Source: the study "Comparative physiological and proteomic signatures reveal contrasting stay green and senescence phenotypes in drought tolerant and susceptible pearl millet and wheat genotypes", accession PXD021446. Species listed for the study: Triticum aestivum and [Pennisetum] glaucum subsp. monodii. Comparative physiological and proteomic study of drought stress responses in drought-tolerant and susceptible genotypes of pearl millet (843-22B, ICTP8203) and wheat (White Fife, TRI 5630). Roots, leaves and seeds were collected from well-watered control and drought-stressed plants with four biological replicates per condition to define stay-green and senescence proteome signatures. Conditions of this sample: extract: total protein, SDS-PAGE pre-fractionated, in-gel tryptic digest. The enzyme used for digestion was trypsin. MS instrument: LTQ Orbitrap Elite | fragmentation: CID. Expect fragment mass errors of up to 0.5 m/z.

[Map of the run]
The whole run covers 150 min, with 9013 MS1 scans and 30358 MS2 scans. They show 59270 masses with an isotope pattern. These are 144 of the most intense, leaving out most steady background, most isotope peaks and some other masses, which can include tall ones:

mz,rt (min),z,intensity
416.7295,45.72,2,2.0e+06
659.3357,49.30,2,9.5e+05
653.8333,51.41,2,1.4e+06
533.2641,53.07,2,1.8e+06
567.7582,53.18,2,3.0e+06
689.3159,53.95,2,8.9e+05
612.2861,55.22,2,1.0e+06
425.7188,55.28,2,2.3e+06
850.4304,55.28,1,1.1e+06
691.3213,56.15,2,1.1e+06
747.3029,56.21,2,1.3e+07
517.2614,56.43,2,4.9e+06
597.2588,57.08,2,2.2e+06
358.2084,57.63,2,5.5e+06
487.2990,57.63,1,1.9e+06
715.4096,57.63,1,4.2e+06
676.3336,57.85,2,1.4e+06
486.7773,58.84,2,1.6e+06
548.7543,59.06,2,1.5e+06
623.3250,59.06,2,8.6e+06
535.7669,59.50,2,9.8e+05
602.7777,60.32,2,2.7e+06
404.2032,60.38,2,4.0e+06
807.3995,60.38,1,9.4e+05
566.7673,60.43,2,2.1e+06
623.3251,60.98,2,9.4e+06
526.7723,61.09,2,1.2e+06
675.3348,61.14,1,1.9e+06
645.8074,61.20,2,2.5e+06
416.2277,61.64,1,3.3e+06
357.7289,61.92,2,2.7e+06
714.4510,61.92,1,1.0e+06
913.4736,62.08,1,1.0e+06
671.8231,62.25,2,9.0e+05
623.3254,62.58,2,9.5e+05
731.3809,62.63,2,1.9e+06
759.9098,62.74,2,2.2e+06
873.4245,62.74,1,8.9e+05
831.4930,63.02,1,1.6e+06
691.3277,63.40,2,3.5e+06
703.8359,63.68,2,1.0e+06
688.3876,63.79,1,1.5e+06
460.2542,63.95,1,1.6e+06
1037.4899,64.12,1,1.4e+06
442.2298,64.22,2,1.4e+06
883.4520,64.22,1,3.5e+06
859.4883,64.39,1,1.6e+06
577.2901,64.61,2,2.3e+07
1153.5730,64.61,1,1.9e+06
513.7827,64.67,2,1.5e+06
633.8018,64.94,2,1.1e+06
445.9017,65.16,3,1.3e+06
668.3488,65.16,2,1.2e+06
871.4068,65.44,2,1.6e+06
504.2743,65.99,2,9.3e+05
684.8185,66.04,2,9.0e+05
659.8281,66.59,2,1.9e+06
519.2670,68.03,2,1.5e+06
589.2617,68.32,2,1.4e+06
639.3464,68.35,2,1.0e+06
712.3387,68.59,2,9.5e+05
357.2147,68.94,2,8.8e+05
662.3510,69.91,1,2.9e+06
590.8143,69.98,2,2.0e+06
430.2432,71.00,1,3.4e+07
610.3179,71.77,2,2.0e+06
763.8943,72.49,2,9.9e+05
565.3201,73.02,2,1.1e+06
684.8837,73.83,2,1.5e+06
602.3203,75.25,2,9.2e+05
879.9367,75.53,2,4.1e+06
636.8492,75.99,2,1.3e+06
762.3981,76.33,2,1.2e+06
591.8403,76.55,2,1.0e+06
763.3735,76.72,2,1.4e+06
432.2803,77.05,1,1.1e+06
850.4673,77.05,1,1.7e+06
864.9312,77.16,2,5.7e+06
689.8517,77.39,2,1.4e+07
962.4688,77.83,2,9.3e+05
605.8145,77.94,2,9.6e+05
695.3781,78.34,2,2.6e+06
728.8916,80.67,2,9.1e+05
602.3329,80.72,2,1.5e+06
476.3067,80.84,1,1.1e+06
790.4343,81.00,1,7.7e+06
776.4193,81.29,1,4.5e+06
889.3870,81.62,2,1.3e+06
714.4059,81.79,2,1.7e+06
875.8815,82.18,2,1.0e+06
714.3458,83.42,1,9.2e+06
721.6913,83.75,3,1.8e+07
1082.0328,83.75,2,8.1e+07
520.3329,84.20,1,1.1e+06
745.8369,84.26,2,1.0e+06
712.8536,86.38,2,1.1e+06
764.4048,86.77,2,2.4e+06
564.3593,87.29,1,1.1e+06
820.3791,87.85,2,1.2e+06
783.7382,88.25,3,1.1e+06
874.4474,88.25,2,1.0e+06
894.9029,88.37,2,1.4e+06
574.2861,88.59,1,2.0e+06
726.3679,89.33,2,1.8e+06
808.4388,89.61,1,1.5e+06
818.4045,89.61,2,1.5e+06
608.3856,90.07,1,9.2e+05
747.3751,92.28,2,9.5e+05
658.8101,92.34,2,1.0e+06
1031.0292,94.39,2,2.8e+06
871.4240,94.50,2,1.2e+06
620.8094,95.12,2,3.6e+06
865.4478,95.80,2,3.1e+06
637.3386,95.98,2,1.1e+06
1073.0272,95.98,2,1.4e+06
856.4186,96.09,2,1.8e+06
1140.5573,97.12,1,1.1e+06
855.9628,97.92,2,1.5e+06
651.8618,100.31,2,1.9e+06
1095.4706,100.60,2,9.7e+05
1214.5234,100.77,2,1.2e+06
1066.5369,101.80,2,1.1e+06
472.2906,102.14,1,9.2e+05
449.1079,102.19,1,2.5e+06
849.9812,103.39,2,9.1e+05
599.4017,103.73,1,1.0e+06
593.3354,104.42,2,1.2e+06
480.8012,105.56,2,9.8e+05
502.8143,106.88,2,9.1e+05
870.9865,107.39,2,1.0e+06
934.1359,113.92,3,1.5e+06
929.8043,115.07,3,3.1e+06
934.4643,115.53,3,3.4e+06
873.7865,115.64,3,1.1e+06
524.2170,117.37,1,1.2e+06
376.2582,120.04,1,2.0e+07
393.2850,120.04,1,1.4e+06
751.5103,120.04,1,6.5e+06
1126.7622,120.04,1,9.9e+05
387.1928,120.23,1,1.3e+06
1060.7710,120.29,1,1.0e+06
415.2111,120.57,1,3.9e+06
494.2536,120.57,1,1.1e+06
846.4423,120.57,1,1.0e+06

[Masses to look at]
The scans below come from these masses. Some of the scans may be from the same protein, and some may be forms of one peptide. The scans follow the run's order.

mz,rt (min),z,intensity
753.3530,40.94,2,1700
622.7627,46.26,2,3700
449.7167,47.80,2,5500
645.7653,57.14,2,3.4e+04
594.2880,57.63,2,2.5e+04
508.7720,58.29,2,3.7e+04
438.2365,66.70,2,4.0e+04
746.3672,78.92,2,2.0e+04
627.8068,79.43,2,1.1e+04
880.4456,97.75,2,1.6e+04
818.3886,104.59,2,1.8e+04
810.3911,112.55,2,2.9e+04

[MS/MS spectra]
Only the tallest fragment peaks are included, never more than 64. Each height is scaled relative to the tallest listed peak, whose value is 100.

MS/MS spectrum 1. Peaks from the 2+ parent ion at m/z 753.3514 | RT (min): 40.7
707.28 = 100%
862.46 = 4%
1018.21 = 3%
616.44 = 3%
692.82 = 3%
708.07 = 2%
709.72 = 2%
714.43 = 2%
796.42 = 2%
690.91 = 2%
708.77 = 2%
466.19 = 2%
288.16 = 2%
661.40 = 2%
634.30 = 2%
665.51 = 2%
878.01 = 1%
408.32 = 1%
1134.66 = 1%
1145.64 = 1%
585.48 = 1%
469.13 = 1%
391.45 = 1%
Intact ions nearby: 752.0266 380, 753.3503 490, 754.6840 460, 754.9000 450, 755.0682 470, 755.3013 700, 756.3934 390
Likeliest peptide: none found

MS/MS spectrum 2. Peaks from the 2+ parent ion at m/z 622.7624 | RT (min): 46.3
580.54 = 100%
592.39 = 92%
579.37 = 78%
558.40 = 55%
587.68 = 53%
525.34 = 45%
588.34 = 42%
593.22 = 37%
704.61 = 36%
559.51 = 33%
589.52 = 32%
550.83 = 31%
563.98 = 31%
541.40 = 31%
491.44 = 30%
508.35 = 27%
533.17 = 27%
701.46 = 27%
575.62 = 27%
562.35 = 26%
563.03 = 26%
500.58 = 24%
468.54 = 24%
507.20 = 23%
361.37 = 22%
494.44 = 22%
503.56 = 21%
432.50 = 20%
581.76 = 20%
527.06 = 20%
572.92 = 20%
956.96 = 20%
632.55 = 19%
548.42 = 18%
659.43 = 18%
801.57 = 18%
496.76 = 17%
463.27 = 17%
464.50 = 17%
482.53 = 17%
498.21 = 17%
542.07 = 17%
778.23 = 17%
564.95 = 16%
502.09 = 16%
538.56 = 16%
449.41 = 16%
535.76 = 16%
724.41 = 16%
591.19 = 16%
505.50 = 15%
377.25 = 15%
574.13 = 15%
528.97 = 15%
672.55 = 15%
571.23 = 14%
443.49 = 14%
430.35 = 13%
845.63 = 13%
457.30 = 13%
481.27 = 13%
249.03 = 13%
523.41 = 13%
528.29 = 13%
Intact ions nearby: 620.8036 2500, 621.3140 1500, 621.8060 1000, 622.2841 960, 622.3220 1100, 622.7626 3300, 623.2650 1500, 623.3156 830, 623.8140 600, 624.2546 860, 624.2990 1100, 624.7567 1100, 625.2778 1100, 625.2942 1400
Likeliest peptide: unassigned

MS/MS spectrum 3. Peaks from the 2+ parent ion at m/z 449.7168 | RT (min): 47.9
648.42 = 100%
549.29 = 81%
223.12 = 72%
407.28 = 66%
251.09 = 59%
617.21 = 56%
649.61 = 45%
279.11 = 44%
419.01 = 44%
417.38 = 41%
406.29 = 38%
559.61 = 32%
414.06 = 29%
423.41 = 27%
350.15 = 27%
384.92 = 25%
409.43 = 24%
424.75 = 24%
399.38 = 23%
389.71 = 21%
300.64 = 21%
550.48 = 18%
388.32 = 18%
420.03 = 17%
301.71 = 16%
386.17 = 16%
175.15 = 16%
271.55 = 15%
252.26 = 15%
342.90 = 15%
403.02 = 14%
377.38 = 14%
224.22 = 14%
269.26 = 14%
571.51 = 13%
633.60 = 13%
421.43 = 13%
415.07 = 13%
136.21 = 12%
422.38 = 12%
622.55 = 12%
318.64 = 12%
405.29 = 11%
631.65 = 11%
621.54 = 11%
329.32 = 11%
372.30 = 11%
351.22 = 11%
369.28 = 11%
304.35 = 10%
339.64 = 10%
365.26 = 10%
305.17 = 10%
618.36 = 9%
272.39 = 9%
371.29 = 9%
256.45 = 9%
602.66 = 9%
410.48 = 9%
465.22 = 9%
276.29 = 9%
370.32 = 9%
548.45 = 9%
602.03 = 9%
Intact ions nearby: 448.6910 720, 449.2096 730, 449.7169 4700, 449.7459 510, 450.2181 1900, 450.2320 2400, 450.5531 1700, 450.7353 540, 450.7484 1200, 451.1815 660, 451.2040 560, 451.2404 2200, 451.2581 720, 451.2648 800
Likeliest peptide: SYVDGTTR
How sure: fairly confident
From: Uncharacterized protein (LOC123164581, A0A3B6T843, Triticum aestivum)
Peak annotations: 175.15 -> y1, 276.29 -> y2, 377.38 -> y3, 549.29 -> y5, 648.42 -> y6, 406.29 -> y7²⁺, 251.09 -> b2, 350.15 -> b3, 465.22 -> b4, 223.12 -> a2, 136.21 -> Imm-Y, 550.48 -> y5 isotope, 649.61 -> y6 isotope

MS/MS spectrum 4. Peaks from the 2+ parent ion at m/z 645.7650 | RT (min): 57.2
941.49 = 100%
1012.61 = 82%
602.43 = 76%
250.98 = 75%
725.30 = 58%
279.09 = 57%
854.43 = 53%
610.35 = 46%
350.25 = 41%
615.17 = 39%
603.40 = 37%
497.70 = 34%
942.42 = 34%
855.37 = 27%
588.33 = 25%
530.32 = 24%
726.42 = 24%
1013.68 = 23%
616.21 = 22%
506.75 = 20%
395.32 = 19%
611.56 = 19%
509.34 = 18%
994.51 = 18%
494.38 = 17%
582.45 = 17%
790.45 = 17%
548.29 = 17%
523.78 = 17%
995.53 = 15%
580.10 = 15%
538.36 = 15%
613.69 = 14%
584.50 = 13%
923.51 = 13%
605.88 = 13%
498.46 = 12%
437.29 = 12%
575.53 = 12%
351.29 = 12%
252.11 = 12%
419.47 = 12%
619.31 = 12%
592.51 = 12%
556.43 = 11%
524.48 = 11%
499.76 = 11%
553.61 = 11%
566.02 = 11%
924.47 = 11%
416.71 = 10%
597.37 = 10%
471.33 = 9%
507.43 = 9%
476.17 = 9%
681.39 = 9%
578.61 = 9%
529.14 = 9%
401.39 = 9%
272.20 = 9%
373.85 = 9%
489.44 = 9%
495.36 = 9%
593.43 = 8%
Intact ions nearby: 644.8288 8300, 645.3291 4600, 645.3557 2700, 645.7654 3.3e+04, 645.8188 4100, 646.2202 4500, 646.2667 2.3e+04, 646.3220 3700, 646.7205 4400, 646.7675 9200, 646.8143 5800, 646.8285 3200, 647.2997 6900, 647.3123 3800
Likeliest peptide: DYASEDTNGYR
How sure: confident
From: Hyaluronan/mRNA-binding protein domain-containing protein (A0A3B5ZZA0, Triticum aestivum)
Peak annotations: 395.32 -> y3, 509.34 -> y4, 610.35 -> y5, 725.30 -> y6, 854.43 -> y7, 941.49 -> y8, 471.33 -> y8²⁺, 1012.61 -> y9, 588.33 -> y10²⁺, 279.09 -> b2, 350.25 -> b3, 437.29 -> b4, 681.39 -> b6, 923.51 -> y8-H2O, 994.51 -> y9-H2O, 548.29 -> b5-H2O, 351.29 -> b3 isotope, 726.42 -> y6 isotope, 855.37 -> y7 isotope, 942.42 -> y8 isotope, 1013.68 -> y9 isotope

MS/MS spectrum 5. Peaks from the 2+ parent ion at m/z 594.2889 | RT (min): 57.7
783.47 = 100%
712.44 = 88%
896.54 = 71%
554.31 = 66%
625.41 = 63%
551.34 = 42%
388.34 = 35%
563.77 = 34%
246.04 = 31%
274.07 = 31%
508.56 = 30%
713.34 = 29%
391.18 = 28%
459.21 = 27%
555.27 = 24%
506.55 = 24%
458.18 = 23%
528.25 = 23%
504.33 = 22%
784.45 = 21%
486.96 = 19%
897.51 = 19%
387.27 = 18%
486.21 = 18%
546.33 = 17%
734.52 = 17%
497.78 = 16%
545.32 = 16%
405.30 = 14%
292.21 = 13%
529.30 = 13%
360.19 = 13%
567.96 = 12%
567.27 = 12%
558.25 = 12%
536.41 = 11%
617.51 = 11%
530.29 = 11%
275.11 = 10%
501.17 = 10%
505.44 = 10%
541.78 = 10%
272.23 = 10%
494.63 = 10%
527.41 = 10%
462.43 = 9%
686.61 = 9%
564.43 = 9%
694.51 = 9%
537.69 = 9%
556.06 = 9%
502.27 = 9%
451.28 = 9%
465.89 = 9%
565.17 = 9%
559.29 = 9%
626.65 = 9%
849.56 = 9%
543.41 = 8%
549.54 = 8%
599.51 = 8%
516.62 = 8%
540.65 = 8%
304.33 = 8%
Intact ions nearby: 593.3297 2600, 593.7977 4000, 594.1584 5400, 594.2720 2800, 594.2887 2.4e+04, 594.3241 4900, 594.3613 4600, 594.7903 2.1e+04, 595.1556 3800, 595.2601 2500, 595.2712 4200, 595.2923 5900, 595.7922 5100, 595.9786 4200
Likeliest peptide: QYIASAYSER
How sure: confident
From: BRO1 domain-containing protein (LOC123181040, A0A3B5ZTV5, Triticum aestivum)
Peak annotations: 304.33 -> y2, 391.18 -> y3, 554.31 -> y4, 625.41 -> y5, 712.44 -> y6, 783.47 -> y7, 896.54 -> y8, 292.21 -> b2, 405.30 -> b3, 387.27 -> b3-H2O, 388.34 -> b3-NH3, 545.32 -> b5-H2O, 546.33 -> b5-NH3, 555.27 -> y4 isotope, 713.34 -> y6 isotope, 784.45 -> y7 isotope, 897.51 -> y8 isotope

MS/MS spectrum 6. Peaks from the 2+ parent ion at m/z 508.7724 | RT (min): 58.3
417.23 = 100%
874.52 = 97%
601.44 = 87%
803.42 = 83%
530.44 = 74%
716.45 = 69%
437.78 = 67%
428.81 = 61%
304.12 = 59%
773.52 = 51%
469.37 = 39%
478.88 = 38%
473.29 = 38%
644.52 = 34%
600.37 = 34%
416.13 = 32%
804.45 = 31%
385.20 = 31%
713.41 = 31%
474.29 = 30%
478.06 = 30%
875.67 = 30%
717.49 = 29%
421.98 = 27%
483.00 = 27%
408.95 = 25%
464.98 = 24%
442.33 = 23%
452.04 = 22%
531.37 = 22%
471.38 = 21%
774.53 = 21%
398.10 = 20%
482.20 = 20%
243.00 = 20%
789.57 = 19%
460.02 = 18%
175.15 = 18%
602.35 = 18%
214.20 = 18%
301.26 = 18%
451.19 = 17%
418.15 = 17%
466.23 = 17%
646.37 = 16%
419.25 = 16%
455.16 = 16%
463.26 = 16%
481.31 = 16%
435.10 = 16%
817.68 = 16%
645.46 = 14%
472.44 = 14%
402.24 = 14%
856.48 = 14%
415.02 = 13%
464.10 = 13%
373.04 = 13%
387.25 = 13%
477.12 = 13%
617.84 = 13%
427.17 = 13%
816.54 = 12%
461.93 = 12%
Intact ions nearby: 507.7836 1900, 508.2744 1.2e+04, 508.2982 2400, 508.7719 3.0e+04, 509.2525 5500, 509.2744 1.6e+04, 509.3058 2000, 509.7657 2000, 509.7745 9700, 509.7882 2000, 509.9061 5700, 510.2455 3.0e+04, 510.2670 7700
Likeliest peptide: AAASDALIER
How sure: confident
From: BRO1 domain-containing protein (LOC123181040, A0A3B5ZTV5, Triticum aestivum)
Peak annotations: 175.15 -> y1, 304.12 -> y2, 417.23 -> y3, 530.44 -> y4, 601.44 -> y5, 716.45 -> y6, 803.42 -> y7, 402.24 -> y7²⁺, 874.52 -> y8, 437.78 -> y8²⁺, 473.29 -> y9²⁺, 214.20 -> b3, 416.13 -> b5, 600.37 -> b7, 713.41 -> b8, 856.48 -> y8-H2O, 301.26 -> b4 or y5²⁺, 418.15 -> y3 isotope, 531.37 -> y4 isotope, 602.35 -> y5 isotope, 717.49 -> y6 isotope, 804.45 -> y7 isotope, 875.67 -> y8 isotope

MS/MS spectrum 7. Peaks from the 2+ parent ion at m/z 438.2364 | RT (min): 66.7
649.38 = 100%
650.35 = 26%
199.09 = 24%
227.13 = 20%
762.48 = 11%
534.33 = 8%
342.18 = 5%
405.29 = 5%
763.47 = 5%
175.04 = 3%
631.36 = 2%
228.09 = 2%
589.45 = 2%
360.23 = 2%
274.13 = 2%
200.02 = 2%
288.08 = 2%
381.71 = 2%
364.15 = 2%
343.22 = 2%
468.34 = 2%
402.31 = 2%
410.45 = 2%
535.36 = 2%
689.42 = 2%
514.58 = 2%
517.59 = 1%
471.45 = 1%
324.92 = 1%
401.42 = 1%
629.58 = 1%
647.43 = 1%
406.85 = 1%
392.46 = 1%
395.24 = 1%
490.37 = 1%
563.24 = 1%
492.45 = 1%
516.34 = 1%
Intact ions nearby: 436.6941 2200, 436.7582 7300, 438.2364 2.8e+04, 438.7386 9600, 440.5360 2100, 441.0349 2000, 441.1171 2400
Likeliest peptide: ILDEMVR
How sure: confident
From: VHS domain-containing protein (LOC123145166, A0A3B6QGV5, Triticum aestivum)
Peak annotations: 175.04 -> y1, 274.13 -> y2, 405.29 -> y3, 534.33 -> y4, 649.38 -> y5, 762.48 -> y6, 227.13 -> b2, 342.18 -> b3, 631.36 -> y5-H2O, 199.09 -> a2, 535.36 -> y4 isotope, 650.35 -> y5 isotope, 763.47 -> y6 isotope

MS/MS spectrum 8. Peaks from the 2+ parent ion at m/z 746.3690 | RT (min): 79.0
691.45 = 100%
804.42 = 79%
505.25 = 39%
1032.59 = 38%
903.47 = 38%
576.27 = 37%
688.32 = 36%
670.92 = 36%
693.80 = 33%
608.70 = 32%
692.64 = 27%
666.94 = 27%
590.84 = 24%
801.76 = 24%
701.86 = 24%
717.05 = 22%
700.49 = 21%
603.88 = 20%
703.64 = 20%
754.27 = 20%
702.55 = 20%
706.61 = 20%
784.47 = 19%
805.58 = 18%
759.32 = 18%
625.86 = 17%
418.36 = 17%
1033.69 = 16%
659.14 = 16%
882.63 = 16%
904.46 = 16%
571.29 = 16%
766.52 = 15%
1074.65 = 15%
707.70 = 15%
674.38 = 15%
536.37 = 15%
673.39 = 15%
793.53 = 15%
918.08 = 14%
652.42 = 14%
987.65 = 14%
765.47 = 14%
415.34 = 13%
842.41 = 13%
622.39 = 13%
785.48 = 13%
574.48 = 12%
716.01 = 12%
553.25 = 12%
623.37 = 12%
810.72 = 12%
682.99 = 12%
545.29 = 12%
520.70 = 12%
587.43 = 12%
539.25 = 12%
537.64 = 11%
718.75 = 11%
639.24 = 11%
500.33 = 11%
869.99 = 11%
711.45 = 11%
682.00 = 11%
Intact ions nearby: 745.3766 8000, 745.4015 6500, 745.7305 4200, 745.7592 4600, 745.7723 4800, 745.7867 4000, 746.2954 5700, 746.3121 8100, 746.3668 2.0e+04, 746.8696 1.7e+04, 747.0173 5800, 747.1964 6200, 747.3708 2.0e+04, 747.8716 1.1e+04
Likeliest peptide: STSLAEVLDASNER
How sure: confident
From: BRO1 domain-containing protein (LOC123181040, A0A3B5ZTV5, Triticum aestivum)
Peak annotations: 418.36 -> y3, 505.25 -> y4, 576.27 -> y5, 691.45 -> y6, 804.42 -> y7, 903.47 -> y8, 1032.59 -> y9, 608.70 -> y11²⁺, 652.42 -> y12²⁺, 688.32 -> b7, 1074.65 -> b11, 571.29 -> b6-H2O, 692.64 -> y6 isotope, 805.58 -> y7 isotope, 904.46 -> y8 isotope, 1033.69 -> y9 isotope

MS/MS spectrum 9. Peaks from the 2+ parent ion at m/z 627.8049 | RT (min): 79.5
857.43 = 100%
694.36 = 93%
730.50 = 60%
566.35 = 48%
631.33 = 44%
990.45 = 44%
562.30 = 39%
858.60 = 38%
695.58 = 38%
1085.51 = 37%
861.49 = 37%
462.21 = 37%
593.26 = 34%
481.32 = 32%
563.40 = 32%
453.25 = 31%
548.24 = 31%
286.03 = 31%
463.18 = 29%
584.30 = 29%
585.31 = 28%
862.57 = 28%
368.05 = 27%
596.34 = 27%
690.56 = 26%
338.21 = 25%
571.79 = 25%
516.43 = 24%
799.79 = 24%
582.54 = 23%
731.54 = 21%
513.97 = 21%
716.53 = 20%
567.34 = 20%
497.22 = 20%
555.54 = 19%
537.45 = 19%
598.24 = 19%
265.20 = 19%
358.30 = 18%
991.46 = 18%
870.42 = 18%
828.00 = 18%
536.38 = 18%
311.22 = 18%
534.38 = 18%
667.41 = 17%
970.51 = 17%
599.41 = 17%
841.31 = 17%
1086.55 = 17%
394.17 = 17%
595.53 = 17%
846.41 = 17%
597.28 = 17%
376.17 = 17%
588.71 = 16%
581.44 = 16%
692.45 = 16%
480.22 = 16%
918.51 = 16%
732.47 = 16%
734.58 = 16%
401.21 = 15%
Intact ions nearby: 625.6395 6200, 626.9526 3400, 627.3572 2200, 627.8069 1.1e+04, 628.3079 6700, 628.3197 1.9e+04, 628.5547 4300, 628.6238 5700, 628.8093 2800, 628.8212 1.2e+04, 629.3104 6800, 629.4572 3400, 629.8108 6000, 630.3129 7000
Likeliest peptide: YTEMVDDIIR
How sure: fairly confident
From: BRO1 domain-containing protein (LOC123181040, A0A3B5ZTV5, Triticum aestivum)
Peak annotations: 401.21 -> y3, 516.43 -> y4, 631.33 -> y5, 730.50 -> y6, 861.49 -> y7, 990.45 -> y8, 265.20 -> b2, 394.17 -> b3, 376.17 -> b3-H2O, 497.22 -> a4, 731.54 -> y6 isotope, 991.46 -> y8 isotope

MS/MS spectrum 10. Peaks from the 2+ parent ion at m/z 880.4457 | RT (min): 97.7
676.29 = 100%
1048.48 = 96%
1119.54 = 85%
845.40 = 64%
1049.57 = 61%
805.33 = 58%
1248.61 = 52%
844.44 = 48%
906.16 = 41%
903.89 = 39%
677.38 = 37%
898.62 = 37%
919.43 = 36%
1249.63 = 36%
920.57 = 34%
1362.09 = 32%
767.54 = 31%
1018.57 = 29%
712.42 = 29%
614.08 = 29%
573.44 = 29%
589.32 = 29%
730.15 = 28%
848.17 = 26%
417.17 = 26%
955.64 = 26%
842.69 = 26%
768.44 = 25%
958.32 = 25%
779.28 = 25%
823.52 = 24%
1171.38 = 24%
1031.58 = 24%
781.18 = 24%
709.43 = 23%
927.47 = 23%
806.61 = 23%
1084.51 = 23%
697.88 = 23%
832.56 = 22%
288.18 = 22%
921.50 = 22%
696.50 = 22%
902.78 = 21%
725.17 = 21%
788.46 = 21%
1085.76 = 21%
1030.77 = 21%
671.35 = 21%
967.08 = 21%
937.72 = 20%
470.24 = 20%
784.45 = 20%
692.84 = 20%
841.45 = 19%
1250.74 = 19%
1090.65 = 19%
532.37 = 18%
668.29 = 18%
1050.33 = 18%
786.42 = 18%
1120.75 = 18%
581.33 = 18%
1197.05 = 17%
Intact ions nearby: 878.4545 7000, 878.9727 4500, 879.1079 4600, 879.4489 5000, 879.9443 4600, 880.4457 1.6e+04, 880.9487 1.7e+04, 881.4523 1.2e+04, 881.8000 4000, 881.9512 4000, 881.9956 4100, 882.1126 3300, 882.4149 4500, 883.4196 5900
Likeliest peptide: ALTLIEAWGESGDELR
How sure: confident
From: VHS domain-containing protein (LOC123145166, A0A3B6QGV5, Triticum aestivum)
Peak annotations: 288.18 -> y2, 417.17 -> y3, 532.37 -> y4, 589.32 -> y5, 676.29 -> y6, 805.33 -> y7, 1048.48 -> y9, 1119.54 -> y10, 1248.61 -> y11, 712.42 -> b7, 898.62 -> b8, 955.64 -> b9, 1084.51 -> b10, 845.40 -> y15²⁺ or y8-NH3, 677.38 -> y6 isotope, 1049.57 -> y9 isotope, 1249.63 -> y11 isotope

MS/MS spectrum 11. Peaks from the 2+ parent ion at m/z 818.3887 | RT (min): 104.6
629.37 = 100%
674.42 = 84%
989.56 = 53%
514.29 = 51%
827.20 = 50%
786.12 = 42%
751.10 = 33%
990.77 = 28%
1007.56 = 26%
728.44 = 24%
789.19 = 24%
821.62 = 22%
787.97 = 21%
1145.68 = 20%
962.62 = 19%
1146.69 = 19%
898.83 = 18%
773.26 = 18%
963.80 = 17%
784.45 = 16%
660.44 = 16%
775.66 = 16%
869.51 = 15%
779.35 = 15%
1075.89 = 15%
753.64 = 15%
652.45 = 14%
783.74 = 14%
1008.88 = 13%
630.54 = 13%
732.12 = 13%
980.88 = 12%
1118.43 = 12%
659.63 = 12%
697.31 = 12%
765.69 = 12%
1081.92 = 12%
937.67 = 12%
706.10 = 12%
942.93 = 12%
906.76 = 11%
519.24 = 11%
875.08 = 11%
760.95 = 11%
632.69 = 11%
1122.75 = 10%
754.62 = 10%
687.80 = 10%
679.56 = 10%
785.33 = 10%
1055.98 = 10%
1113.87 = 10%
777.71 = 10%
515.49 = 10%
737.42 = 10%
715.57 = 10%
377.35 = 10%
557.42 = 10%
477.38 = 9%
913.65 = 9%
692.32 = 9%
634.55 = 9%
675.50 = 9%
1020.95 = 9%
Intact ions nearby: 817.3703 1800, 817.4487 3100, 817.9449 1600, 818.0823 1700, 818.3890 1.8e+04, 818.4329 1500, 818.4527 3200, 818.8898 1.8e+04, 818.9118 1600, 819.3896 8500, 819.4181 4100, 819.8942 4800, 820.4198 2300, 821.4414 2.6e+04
Likeliest peptide: (ac)-M(ox)DAGQLFSVDPLER
How sure: confident
From: Uncharacterized protein (LOC123113257, A0A3B6LT00, Triticum aestivum)
Peak annotations: 514.29 -> y4, 629.37 -> y5, 728.44 -> y6, 962.62 -> y8, 674.42 -> b6, 821.62 -> b7, 1007.56 -> b9, 1122.75 -> b10, 989.56 -> b9-H2O, 515.49 -> y4 isotope, 630.54 -> y5 isotope, 675.50 -> b6 isotope

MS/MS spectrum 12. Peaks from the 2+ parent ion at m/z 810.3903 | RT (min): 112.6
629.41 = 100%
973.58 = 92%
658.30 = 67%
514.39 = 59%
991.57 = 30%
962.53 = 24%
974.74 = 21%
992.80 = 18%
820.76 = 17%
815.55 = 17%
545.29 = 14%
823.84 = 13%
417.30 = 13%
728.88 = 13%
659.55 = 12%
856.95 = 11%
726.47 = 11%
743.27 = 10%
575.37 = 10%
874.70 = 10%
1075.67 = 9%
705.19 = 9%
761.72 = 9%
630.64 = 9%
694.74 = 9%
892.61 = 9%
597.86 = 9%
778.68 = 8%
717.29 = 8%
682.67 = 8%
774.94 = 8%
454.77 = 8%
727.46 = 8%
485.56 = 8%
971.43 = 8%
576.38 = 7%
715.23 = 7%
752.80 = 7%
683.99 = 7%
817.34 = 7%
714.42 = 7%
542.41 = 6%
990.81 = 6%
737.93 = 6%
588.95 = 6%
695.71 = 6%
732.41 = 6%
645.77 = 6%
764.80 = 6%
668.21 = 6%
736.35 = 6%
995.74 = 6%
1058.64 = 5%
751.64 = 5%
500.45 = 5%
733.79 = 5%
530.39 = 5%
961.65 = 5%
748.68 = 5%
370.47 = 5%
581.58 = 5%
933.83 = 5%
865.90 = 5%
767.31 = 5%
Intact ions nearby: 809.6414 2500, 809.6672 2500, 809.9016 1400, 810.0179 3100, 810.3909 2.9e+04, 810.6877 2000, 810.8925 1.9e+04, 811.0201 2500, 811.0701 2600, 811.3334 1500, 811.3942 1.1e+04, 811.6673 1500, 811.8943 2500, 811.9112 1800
Relative to scan 11, this peptide measures about 16.00 Da lighter. The peaks in common include scan 11's y4, y5 and y8. Moved by the same mass: that scan's b6 to 658.30, b9 to 991.57.
Likeliest peptide: (ac)-MDAGQLFSVDPLER
How sure: confident
From: Uncharacterized protein (LOC123113257, A0A3B6LT00, Triticum aestivum)
Peak annotations: 514.39 -> y4, 629.41 -> y5, 815.55 -> y7, 962.53 -> y8, 1075.67 -> y9, 545.29 -> b5, 658.30 -> b6, 892.61 -> b8, 991.57 -> b9, 1058.64 -> y9-NH3, 973.58 -> b9-H2O, 417.30 -> y3 or b4, 974.74 -> b9-H2O isotope

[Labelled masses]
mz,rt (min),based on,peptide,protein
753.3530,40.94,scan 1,unknown,-
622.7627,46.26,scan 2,unknown,-
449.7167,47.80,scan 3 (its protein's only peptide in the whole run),SYVDGTTR,Uncharacterized protein (A0A3B6T843) (rests on one peptide)
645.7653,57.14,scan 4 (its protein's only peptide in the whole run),DYASEDTNGYR,Hyaluronan/mRNA-binding protein domain-containing protein (A0A3B5ZZA0) (rests on one peptide)
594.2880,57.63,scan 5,QYIASAYSER,BRO1 domain-containing protein (A0A3B5ZTV5)
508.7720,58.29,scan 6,AAASDALIER,BRO1 domain-containing protein (A0A3B5ZTV5)
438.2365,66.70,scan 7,ILDEMVR,VHS domain-containing protein (A0A3B6QGV5)
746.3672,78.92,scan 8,STSLAEVLDASNER,BRO1 domain-containing protein (A0A3B5ZTV5)
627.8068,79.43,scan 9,YTEMVDDIIR,BRO1 domain-containing protein (A0A3B5ZTV5)
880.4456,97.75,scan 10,ALTLIEAWGESGDELR,VHS domain-containing protein (A0A3B6QGV5)
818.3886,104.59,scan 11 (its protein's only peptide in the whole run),(ac)-M(ox)DAGQLFSVDPLER,Uncharacterized protein (A0A3B6LT00) (rests on one peptide)
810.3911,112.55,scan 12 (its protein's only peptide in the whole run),(ac)-MDAGQLFSVDPLER,Uncharacterized protein (A0A3B6LT00) (rests on one peptide)

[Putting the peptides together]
- Scans 5, 6, 8 and 9: 4 peptides of BRO1 domain-containing protein (LOC123181040, A0A3B5ZTV5, Triticum aestivum). These scans cover residues 25-34, 352-365, 382-391 and 515-524 of its 903 residues.
- Scans 7 and 10: 2 peptides of VHS domain-containing protein (LOC123145166, A0A3B6QGV5, Triticum aestivum). These scans cover residues 127-133 and 148-163 of its 391 residues.